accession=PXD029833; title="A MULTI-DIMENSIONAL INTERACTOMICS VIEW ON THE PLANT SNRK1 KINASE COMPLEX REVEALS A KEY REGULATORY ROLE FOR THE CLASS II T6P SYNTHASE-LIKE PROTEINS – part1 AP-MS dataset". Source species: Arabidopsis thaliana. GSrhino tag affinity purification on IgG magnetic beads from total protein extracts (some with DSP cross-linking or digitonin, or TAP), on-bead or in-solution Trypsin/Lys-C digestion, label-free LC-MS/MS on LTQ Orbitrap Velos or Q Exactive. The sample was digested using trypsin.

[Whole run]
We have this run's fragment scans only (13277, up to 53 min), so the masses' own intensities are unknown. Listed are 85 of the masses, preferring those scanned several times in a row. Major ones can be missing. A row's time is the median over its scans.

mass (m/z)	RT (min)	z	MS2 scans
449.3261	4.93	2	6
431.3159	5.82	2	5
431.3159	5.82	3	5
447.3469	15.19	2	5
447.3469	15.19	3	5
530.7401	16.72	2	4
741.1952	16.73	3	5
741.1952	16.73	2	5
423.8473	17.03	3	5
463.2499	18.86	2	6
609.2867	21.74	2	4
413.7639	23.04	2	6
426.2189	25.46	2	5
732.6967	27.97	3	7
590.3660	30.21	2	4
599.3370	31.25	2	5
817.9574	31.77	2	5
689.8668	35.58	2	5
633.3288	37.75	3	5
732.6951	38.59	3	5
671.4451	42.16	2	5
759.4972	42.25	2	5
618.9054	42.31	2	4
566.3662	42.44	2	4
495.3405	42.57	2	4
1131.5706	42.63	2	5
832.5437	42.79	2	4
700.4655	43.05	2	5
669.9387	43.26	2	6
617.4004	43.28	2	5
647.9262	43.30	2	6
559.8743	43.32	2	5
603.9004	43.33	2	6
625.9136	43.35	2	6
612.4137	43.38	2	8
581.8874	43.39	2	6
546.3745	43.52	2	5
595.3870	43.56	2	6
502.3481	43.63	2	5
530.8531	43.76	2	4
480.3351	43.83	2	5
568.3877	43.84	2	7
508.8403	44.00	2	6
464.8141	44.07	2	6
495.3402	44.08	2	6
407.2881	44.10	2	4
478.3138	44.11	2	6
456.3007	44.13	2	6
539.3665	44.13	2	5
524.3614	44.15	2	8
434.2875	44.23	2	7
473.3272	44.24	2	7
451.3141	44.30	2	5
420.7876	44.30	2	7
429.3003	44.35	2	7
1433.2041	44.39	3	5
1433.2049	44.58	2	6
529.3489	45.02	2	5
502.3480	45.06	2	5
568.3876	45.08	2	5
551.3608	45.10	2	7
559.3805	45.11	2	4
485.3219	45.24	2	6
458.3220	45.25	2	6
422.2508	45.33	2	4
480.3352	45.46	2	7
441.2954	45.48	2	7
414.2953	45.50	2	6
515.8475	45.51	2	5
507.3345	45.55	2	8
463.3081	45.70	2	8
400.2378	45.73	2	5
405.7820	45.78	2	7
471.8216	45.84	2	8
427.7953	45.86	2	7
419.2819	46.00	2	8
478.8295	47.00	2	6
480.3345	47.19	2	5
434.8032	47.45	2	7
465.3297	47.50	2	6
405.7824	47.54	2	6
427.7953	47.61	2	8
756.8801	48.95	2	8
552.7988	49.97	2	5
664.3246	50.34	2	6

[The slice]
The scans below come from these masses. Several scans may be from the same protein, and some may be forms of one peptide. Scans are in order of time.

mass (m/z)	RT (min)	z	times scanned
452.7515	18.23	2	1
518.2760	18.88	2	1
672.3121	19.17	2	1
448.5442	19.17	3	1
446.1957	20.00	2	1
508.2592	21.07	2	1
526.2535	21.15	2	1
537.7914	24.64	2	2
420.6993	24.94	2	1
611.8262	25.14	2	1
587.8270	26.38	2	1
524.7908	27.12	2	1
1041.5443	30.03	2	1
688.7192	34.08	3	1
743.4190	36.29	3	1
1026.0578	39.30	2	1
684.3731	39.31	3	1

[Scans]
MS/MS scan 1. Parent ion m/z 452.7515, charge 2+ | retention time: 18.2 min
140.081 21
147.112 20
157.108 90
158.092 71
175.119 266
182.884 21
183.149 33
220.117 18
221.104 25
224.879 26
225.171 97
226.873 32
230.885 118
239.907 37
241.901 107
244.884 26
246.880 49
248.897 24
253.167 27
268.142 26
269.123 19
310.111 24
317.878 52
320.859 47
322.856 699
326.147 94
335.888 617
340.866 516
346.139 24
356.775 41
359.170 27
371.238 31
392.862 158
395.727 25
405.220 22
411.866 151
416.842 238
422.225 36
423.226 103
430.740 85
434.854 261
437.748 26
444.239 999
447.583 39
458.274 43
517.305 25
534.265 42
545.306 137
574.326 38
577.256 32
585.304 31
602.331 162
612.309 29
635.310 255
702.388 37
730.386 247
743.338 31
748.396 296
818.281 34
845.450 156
Peptide matches:
1. RITSSGQR (firm)
Peak assignments: 157.108 [y1-H2O] | 158.092 [y1-NH3] | 175.119 [y1] | 253.167 [b2-NH3] | 371.238 [b3] | 444.239 [parent-NH3(2+)] | 458.274 [b4] | 534.265 [y5] | 545.306 [b5] | 585.304 [b6-NH3] | 602.331 [b6] | 635.310 [y6] | 702.388 [a7] | 730.386 [b7] | 748.396 [y7]

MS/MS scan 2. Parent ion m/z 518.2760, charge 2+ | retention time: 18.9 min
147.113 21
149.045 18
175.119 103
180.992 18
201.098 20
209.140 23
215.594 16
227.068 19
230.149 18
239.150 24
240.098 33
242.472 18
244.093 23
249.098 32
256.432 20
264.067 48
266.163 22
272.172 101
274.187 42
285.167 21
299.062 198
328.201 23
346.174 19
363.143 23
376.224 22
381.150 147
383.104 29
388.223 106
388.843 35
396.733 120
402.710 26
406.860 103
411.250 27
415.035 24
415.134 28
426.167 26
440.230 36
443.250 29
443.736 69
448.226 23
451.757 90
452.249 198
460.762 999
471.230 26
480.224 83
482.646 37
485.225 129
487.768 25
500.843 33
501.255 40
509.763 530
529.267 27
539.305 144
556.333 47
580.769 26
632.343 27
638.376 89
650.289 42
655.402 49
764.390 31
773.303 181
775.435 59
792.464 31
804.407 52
Peptide matches:
1. DQHVQRPR (firm)
Peak assignments: 175.119 [y1] | 227.068 [b2-NH3] | 244.093 [b2] | 272.172 [y2] | 285.167 [internal-QR] | 328.201 [y5(2+)] | 363.143 [b3-H2O] | 381.150 [b3] | 388.223 [y6-NH3(2+)] | 396.733 [y6(2+)] | 411.250 [y3-NH3] | 452.249 [y7-NH3(2+)] | 460.762 [y7(2+)] | 480.224 [b4] | 509.763 [parent-NH3(2+)] | 539.305 [y4-NH3] | 556.333 [y4] | 638.376 [y5-NH3] | 655.402 [y5] | 764.390 [b6] | 775.435 [y6-NH3] | 792.464 [y6]

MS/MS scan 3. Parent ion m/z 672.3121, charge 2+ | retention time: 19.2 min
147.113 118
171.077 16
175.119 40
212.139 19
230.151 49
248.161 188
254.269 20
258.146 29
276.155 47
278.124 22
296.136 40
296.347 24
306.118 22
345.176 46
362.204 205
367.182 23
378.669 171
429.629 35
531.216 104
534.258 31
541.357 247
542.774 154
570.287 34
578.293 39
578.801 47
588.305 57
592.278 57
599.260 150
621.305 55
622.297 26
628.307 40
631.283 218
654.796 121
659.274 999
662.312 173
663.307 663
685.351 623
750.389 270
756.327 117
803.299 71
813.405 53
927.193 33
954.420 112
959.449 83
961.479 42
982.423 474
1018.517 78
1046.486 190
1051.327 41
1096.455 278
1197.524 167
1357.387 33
Peptide matches:
1. GSDRDGAPPENTK (firm)
Peak assignments: 147.113 [y1] | 230.151 [y2-H2O] | 248.161 [y2] | 345.176 [y3-NH3] | 362.204 [y3] | 378.669 [b8(2+)] | 531.216 [b5] | 534.258 [y10-NH3(2+)] | 542.774 [y10(2+)] | 570.287 [y5-H2O] | 588.305 [y5] | 599.260 [b12(2+)] | 631.283 [a7] | 659.274 [b7] | 663.307 [parent-H2O(2+)] | 685.351 [y6] | 756.327 [b8] | 813.405 [y8] | 982.423 [b10] | 1096.455 [b11] | 1197.524 [b12]

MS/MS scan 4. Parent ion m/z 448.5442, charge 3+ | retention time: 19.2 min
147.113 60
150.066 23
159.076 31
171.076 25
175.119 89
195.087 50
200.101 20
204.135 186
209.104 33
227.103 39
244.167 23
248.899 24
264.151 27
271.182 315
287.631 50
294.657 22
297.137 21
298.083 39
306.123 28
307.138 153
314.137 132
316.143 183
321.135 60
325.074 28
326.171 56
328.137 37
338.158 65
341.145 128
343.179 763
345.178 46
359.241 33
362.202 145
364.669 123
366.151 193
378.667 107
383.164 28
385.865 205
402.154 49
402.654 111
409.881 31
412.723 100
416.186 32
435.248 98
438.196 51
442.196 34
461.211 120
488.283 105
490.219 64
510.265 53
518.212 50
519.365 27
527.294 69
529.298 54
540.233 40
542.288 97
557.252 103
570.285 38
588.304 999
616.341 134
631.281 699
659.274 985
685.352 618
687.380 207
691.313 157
Same neutral mass as scan 3, in a different charge state and at about the same time. Shared peaks include scan 3's b7, b8(2+), y1, y3, y5 and y6.
Peptide matches:
1. GSDRDGAPPENTK (good)
Peak assignments: 147.113 [y1] | 227.103 [internal-PE] | 294.657 [y5(2+)] | 321.135 [b7-H2O(2+)] | 341.145 [internal-PEN] | 343.179 [y6(2+)] | 345.178 [y3-NH3] | 362.202 [y3] | 378.667 [b8(2+)] | 416.186 [b4] | 438.196 [internal-PPEN] | 442.196 [internal-PENT] | 570.285 [y5-H2O] | 588.304 [y5] | 631.281 [a7] | 659.274 [b7] | 685.352 [y6]
Probably co-isolated: DAHGHHAQEALR, charge 3, m/z 447.89; its peaks: 175.119 [y1] | 359.241 [y3] | 488.283 [y4] | 518.212 [b5] | 616.341 [y5] | 687.380 [y6]

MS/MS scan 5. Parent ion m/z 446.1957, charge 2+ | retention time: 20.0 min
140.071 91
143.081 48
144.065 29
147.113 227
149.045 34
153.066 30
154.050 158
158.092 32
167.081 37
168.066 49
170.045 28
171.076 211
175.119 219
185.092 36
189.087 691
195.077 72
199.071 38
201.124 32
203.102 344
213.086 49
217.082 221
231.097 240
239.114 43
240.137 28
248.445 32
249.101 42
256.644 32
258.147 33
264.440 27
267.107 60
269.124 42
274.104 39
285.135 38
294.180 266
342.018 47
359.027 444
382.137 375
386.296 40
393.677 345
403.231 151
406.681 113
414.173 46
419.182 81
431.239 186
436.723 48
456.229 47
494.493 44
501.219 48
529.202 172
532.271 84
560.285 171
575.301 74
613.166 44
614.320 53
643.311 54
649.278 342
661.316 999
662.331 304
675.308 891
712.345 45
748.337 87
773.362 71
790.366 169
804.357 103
Peptide matches:
1. SEDEHFK (firm)
Peak assignments: 147.113 [y1] | 189.087 [a2] | 199.071 [b2-H2O] | 217.082 [b2] | 294.180 [y2] | 382.137 [internal-DEH] | 393.677 [y6-H2O(2+)] | 431.239 [y3] | 529.202 [internal-DEHF] | 560.285 [y4] | 675.308 [y5] | 804.357 [y6]

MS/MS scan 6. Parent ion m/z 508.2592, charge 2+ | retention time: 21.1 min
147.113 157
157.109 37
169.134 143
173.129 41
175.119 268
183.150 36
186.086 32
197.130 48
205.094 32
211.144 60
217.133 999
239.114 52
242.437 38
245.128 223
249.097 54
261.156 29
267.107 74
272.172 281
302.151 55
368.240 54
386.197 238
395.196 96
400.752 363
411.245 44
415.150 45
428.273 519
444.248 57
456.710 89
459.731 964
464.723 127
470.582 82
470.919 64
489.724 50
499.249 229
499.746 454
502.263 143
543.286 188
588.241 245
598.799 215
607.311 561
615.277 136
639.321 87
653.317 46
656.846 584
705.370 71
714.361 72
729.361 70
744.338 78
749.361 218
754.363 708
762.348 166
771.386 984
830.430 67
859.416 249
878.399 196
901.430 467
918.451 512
Peptide matches:
1. PFGGGGDRPR (firm)
Peak assignments: 157.109 [y1-H2O] | 175.119 [y1] | 217.133 [a2] | 245.128 [b2] | 272.172 [y2] | 302.151 [b3] | 386.197 [y8(2+)] | 411.245 [y3-NH3] | 428.273 [y3] | 459.731 [y9(2+)] | 499.249 [parent-H2O(2+)] | 499.746 [parent-NH3(2+)] | 588.241 [b7] | 714.361 [y7] | 744.338 [b8] | 754.363 [y8-NH3] | 771.386 [y8] | 901.430 [y9-NH3] | 918.451 [y9]

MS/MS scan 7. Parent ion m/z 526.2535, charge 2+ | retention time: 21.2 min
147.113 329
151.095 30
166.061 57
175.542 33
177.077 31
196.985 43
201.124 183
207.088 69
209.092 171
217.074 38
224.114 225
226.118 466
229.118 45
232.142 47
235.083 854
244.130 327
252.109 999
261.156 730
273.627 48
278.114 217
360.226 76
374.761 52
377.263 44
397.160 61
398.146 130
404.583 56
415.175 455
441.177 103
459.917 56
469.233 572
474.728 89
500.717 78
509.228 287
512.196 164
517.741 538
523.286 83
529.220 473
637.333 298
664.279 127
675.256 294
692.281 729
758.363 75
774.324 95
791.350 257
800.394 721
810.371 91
Peptide matches:
1. NHYNYVNK (firm)
Peak assignments: 147.113 [y1] | 224.114 [a2] | 235.083 [b2-NH3] | 244.130 [y2-NH3] | 252.109 [b2] | 261.156 [y2] | 278.114 [internal-YN] | 360.226 [y3] | 397.160 [b3-H2O] | 398.146 [b3-NH3] | 415.175 [b3] | 441.177 [internal-YNY] | 469.233 [y7(2+)] | 512.196 [b4-NH3] | 517.741 [parent-NH3(2+)] | 523.286 [y4] | 529.220 [b4] | 637.333 [y5] | 675.256 [b5-NH3] | 692.281 [b5] | 774.324 [b6-NH3] | 791.350 [b6] | 800.394 [y6]

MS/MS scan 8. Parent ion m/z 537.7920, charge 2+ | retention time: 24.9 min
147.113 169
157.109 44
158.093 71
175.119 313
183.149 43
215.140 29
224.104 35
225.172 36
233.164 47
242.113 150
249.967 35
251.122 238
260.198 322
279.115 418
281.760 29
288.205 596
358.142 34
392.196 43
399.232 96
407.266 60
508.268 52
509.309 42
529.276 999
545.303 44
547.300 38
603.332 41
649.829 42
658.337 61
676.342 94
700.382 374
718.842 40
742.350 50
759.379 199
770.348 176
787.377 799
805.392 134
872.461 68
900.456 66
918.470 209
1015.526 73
Peptide matches:
1. RLEMQELR (firm)
Peak assignments: 157.109 [y1-H2O] | 158.093 [y1-NH3] | 175.119 [y1] | 288.205 [y2] | 399.232 [b3] | 529.276 [parent-NH3(2+)] | 545.303 [y4] | 658.337 [b5] | 676.342 [y5] | 759.379 [a6] | 770.348 [b6-NH3] | 787.377 [b6] | 805.392 [y6] | 872.461 [a7] | 900.456 [b7] | 918.470 [y7]

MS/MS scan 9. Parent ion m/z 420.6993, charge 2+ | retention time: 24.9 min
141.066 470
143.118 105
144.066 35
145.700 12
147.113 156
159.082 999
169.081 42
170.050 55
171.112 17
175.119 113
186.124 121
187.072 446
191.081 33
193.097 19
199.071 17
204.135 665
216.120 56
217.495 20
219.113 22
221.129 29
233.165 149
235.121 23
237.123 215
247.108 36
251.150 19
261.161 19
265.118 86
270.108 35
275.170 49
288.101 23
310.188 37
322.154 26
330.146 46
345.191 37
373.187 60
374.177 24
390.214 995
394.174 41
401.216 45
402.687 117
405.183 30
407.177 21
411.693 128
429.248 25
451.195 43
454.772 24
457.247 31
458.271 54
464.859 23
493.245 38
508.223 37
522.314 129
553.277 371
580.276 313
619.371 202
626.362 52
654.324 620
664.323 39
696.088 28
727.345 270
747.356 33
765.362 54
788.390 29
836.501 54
Peptide matches:
1. GETYWGK (firm)
Peak assignments: 147.113 [y1] | 186.124 [y2-H2O] | 187.072 [b2] | 204.135 [y2] | 237.123 [internal-TY-CO] | 247.108 [internal-TY-H2O] | 265.118 [internal-TY] | 270.108 [b3-H2O] | 373.187 [y3-NH3] | 390.214 [y3] | 411.693 [parent-H2O(2+)] | 451.195 [internal-TYW] | 508.223 [internal-TYWG] | 553.277 [y4] | 654.324 [y5] | 765.362 [y6-H2O]
Probably co-isolated: IFSSMAGK, charge 2, m/z 420.72; its peaks: 261.161 [b2] | 275.170 [y3] | 493.245 [y5] | 580.276 [y6] | 727.345 [y7]

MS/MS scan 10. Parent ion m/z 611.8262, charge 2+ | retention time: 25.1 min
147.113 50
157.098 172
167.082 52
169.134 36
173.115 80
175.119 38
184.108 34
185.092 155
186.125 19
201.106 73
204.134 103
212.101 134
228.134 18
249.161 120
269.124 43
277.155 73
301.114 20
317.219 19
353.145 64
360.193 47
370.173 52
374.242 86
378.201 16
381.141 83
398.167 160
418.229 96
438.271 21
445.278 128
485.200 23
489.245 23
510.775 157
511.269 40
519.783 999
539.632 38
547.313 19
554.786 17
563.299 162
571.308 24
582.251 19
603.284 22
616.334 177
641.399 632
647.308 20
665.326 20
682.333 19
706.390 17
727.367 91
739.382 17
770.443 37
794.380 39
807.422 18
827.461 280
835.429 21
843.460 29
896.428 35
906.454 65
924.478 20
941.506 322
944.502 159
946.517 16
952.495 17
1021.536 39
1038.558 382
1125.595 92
Peptide matches:
1. PSPNGEPVAGLGK (firm)
Peak assignments: 147.113 [y1] | 157.098 [a2] | 167.082 [b2-H2O] | 184.108 [internal-PN-CO] | 185.092 [b2] | 186.125 [y2-H2O] | 204.134 [y2] | 212.101 [internal-PN] | 228.134 [internal-VAG] | 269.124 [internal-PNG] | 301.114 [internal-NGE] | 317.219 [y3] | 374.242 [y4] | 398.167 [internal-PNGE] | 438.271 [internal-PVAGL] | 445.278 [y5] | 510.775 [y11-H2O(2+)] | 511.269 [y11-NH3(2+)] | 519.783 [y11(2+)] | 554.786 [y12-NH3(2+)] | 563.299 [y12(2+)] | 582.251 [b6] | 641.399 [y7] | 770.443 [y8] | 827.461 [y9] | 924.478 [y10-NH3] | 941.506 [y10] | 1021.536 [y11-NH3] | 1038.558 [y11] | 1125.595 [y12]

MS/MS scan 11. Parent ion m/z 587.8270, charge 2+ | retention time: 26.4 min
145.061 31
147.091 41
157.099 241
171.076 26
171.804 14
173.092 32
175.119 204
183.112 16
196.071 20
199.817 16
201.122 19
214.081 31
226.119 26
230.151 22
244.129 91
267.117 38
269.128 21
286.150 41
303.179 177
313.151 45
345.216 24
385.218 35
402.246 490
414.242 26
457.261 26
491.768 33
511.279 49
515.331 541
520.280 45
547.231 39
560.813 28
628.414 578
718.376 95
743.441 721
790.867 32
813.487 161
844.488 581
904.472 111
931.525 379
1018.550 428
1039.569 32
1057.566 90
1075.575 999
Peptide matches:
1. VGSSTDLIVQR (firm)
Peak assignments: 145.061 [internal-GS] | 157.099 [b2] | 175.119 [y1] | 226.119 [b3-H2O] | 244.129 [b3] | 286.150 [y2-NH3] | 303.179 [y2] | 313.151 [b4-H2O] | 385.218 [y3-NH3] | 402.246 [y3] | 457.261 [y8-H2O(2+)] | 515.331 [y4] | 547.231 [b6] | 628.414 [y5] | 743.441 [y6] | 844.488 [y7] | 931.525 [y8] | 1018.550 [y9] | 1057.566 [y10-H2O] | 1075.575 [y10]

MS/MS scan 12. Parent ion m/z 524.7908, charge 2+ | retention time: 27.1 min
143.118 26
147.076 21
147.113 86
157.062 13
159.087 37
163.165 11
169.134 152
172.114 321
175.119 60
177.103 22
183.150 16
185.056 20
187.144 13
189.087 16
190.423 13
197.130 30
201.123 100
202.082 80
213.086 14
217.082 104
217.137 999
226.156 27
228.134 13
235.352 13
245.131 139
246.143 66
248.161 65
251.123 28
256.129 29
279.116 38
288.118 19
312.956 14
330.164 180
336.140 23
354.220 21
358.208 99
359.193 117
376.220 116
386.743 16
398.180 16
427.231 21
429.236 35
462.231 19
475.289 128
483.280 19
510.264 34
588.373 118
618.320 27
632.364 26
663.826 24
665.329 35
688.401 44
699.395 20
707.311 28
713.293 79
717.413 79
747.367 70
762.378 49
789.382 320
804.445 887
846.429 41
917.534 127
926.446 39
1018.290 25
Peptide matches:
1. MISELVQTK (firm)
Peak assignments: 147.113 [y1] | 189.087 [internal-SE-CO] | 201.123 [internal-IS] | 217.082 [internal-SE] | 217.137 [a2] | 228.134 [internal-VQ] | 245.131 [b2] | 248.161 [y2] | 330.164 [internal-ISE] | 358.208 [y3-H2O] | 359.193 [y3-NH3] | 376.220 [y3] | 429.236 [internal-SELV] | 475.289 [y4] | 588.373 [y5] | 717.413 [y6] | 804.445 [y7] | 917.534 [y8]

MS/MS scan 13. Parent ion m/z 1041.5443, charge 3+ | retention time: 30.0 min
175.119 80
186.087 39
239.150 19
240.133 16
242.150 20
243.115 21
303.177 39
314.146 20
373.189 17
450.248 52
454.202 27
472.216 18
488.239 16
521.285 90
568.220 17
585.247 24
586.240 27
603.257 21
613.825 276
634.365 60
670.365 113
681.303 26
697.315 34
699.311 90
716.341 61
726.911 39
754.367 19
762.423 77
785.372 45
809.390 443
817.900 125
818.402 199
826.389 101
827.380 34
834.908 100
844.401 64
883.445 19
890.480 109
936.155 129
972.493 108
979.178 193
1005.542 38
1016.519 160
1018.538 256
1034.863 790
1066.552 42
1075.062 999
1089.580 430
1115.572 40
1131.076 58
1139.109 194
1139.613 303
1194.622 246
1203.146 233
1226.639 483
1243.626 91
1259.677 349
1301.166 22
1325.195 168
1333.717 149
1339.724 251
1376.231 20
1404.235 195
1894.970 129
Peptide matches:
1. ANQGTMLQKPEQENVLLHAQQQIAFQR selected as M+2 (firm)
Peak assignments: 175.119 [y1] | 186.087 [b2] | 242.150 [internal-LQ] | 303.177 [y2] | 314.146 [b3] | 373.189 [internal-MLQ] | 450.248 [y3] | 454.202 [b5-H2O] | 472.216 [b5] | 521.285 [y4] | 585.247 [b6-H2O] | 603.257 [b6] | 613.825 [y10(2+)] | 634.365 [y5] | 670.365 [y11(2+)] | 697.315 [internal-PEQENV] | 699.311 [b7-NH3] | 716.341 [b7] | 726.911 [y12(2+)] | 762.423 [y6] | 785.372 [b14(2+)] | 826.389 [b8-H2O] | 827.380 [b8-NH3] | 834.908 [b15(2+)] | 844.401 [b8] | 890.480 [y7] | 972.493 [b9] | 979.178 [y25(3+)] | 1016.519 [b18(2+)] | 1018.538 [y8] | 1034.863 [parent-H2O(3+)] | 1066.552 [y18-NH3(2+)] | 1075.062 [y18(2+)] | 1089.580 [y9] | 1139.109 [y19(2+)] | 1139.613 [y19(2+) isotope] | 1194.622 [y20-NH3(2+)] | 1203.146 [y20(2+)] | 1226.639 [y10] | 1259.677 [y21(2+)] | 1325.195 [y22(2+)] | 1339.724 [y11] | 1404.235 [y24(2+)] | 1894.970 [b17]

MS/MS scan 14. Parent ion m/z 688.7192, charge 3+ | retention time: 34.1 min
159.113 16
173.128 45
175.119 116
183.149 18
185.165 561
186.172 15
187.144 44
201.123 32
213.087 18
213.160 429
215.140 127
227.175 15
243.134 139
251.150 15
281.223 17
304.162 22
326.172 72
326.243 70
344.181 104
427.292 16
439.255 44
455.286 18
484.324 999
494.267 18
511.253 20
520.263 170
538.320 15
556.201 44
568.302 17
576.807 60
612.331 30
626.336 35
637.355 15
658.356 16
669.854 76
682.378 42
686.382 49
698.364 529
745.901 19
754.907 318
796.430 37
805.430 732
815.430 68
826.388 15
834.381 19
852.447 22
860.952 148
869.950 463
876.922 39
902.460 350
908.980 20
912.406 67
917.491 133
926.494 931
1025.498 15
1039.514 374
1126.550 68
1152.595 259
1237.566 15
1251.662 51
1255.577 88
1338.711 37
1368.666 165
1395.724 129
Peptide matches:
1. LVLETLGSVLHSESDPLVR (firm)
Peak assignments: 175.119 [y1] | 185.165 [a2] | 187.144 [internal-TL-CO] | 213.087 [internal-DP] | 213.160 [b2] | 215.140 [internal-TL] | 243.134 [internal-LE] | 251.150 [internal-LH] | 326.172 [internal-DPL] | 326.243 [b3] | 344.181 [internal-LET] | 427.292 [a4] | 455.286 [b4] | 484.324 [y4] | 511.253 [y9-H2O(2+)] | 520.263 [y9(2+)] | 538.320 [b5-H2O] | 576.807 [y10(2+)] | 626.336 [y11(2+)] | 669.854 [y12(2+)] | 686.382 [y6] | 698.364 [y13(2+)] | 745.901 [y14-H2O(2+)] | 754.907 [y14(2+)] | 796.430 [y15-H2O(2+)] | 805.430 [y15(2+)] | 815.430 [y7] | 860.952 [y16-H2O(2+)] | 869.950 [y16(2+)] | 902.460 [y8] | 917.491 [y17-H2O(2+)] | 926.494 [y17(2+)] | 1039.514 [y9] | 1152.595 [y10] | 1251.662 [y11] | 1338.711 [y12] | 1395.724 [y13]

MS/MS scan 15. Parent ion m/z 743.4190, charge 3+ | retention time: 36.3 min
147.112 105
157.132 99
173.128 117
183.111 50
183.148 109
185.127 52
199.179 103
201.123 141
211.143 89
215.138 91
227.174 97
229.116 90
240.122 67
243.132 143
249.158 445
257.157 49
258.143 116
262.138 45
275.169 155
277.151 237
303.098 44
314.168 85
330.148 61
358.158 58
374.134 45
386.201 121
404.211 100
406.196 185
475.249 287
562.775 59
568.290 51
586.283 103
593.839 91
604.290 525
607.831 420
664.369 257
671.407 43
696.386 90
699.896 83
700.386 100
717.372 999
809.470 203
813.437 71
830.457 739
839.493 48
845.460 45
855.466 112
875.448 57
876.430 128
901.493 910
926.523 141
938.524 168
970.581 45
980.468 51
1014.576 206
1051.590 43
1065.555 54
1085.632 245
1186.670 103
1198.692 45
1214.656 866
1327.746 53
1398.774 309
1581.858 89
Peptide matches:
1. YLELKPILDELAILEAEQK (firm)
Peak assignments: 147.112 [y1] | 157.132 [internal-LA-CO] | 183.148 [internal-PI-CO] | 185.127 [internal-LA] | 199.179 [internal-IL-CO] | 201.123 [internal-LD-CO] | 211.143 [internal-PI] | 215.138 [internal-LE-CO] | 227.174 [internal-IL] | 229.116 [internal-LD] | 243.132 [internal-LE] | 249.158 [a2] | 257.157 [y2-H2O] | 258.143 [y2-NH3] | 275.169 [y2] | 277.151 [b2] | 314.168 [internal-ELA] | 358.158 [internal-LDE] | 386.201 [y3-H2O] | 404.211 [y3] | 406.196 [b3] | 475.249 [y4] | 568.290 [internal-PILDE] | 586.283 [y5-H2O] | 604.290 [y5] | 607.831 [b10(2+)] | 664.369 [b11(2+)] | 699.896 [b12(2+)] | 717.372 [y6] | 813.437 [y7-NH3] | 830.457 [y7] | 839.493 [b7-H2O] | 901.493 [y8] | 970.581 [b8] | 1014.576 [y9] | 1085.632 [b9] | 1186.670 [a10] | 1214.656 [b10] | 1327.746 [b11] | 1398.774 [b12] | 1581.858 [y14]

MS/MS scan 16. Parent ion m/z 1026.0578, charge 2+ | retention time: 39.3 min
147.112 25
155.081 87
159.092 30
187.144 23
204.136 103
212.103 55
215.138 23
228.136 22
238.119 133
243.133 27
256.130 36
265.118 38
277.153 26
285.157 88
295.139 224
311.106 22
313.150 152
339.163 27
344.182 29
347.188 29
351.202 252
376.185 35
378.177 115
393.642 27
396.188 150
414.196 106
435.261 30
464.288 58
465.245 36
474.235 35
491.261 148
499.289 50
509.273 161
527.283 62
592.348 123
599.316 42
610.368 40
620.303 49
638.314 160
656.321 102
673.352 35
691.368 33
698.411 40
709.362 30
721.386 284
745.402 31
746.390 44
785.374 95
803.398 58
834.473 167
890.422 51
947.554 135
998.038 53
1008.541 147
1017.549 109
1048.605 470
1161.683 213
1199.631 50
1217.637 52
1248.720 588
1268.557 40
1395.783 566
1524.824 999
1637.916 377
Peptide matches:
1. GPGTTIEFSITLIEQLFGK (firm)
Peak assignments: 147.112 [y1] | 155.081 [b2] | 187.144 [internal-TI-CO] | 204.136 [y2] | 212.103 [b3] | 215.138 [internal-TI] | 238.119 [internal-PGT-H2O] | 243.133 [internal-IE] | 256.130 [internal-PGT] | 285.157 [a4] | 295.139 [b4-H2O] | 313.150 [b4] | 344.182 [internal-TIE] | 351.202 [y3] | 396.188 [b5-H2O] | 414.196 [b5] | 464.288 [y4] | 499.289 [a6] | 509.273 [b6-H2O] | 527.283 [b6] | 592.348 [y5] | 638.314 [b7-H2O] | 656.321 [b7] | 721.386 [y6] | 785.374 [b8-H2O] | 803.398 [b8] | 834.473 [y7] | 890.422 [b9] | 947.554 [y8] | 1017.549 [parent-NH3(2+)] | 1048.605 [y9] | 1161.683 [y10] | 1199.631 [b12-H2O] | 1217.637 [b12] | 1248.720 [y11] | 1395.783 [y12] | 1524.824 [y13] | 1637.916 [y14]

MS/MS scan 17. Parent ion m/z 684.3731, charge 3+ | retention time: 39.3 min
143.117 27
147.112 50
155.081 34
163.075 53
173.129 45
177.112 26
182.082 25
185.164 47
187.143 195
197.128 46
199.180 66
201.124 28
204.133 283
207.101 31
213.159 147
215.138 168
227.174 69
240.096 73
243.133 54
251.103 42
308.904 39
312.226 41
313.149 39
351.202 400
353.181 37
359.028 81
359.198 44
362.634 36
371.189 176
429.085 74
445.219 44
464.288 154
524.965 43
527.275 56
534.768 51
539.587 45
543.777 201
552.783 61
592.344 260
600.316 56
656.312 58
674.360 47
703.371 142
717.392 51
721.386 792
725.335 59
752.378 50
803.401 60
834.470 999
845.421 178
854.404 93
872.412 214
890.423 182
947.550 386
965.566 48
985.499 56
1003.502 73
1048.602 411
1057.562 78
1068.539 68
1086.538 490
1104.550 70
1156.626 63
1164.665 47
Same neutral mass as scan 16, at another charge and at about the same time. Recurring here: that scan's y2, y3, y4, y5, y6, y7, y8 and y9.
Peptide matches:
1. GPGTTIEFSITLIEQLFGK (firm)
Peak assignments: 147.112 [y1] | 155.081 [b2] | 173.129 [internal-SI-CO] | 187.143 [internal-TI-CO] | 197.128 [internal-TI-H2O] | 199.180 [internal-LI-CO] | 201.124 [internal-SI] | 204.133 [y2] | 215.138 [internal-TI] | 227.174 [internal-LI] | 243.133 [internal-IE] | 313.149 [b4] | 351.202 [y3] | 353.181 [internal-IEQ-H2O] | 371.189 [internal-IEQ] | 464.288 [y4] | 527.275 [b6] | 592.344 [y5] | 703.371 [y6-H2O] | 721.386 [y6] | 834.470 [y7] | 872.412 [b9-H2O] | 890.423 [b9] | 947.550 [y8] | 985.499 [b10-H2O] | 1003.502 [b10] | 1048.602 [y9] | 1086.538 [b11-H2O] | 1104.550 [b11]

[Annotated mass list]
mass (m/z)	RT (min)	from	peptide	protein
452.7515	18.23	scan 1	RITSSGQR	RPS19A (or a close relative)
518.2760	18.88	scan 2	DQHVQRPR	RH37
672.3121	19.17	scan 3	GSDRDGAPPENTK	MGN6.19
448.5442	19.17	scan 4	GSDRDGAPPENTK	MGN6.19
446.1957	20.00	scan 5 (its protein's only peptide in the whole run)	SEDEHFK	At1g30680 (or a close relative) (rests on one peptide)
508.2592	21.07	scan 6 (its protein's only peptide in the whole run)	PFGGGGDRPR	RPS10B (rests on one peptide)
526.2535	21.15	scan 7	NHYNYVNK	hypothetical protein (A0A7G2EVC9)
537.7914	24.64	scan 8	RLEMQELR	MGN6.19
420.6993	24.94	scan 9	GETYWGK	hypothetical protein (A0A7G2EVC9)
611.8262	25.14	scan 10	PSPNGEPVAGLGK	U2AF65A
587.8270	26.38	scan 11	VGSSTDLIVQR	RH37 (or a close relative)
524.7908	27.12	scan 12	MISELVQTK	a variant or close relative of CobW C-terminal domain-containing protein (A0A654ESB2)
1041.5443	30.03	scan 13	ANQGTMLQKPEQENVLLHAQQQIAFQR selected as M+2	U2AF65A
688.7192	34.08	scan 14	LVLETLGSVLHSESDPLVR	TBCC domain-containing protein 1 (A0A178VHF8)
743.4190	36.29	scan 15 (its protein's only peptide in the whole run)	YLELKPILDELAILEAEQK	hypothetical protein (A0A7G2FJ54) (rests on one peptide)
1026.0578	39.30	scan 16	GPGTTIEFSITLIEQLFGK	DJ1A
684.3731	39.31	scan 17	GPGTTIEFSITLIEQLFGK	DJ1A

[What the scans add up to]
- Scans 2 and 11: 2 peptides of DEAD-box ATP-dependent RNA helicase 37 (RH37, Q84W89). These scans cover residues 224-231 and 379-389 of its 633 residues. 1 of the peptides could also come from a close relative.
- Scans 3, 4 and 8: 2 peptides of Nucleic acid-binding protein (MGN6.19, F4JXC2). These scans cover residues 2-14 and 286-293 of its 351 residues.
- Scans 7 and 9: 2 peptides of hypothetical protein (AT9943_LOCUS12798, A0A7G2EVC9). These scans cover residues 56-62 and 84-91 of its 224 residues.
- Scans 10 and 13: 2 peptides of Splicing factor U2af large subunit A (U2AF65A, O23212). These scans cover residues 435-461 and 516-528 of its 573 residues.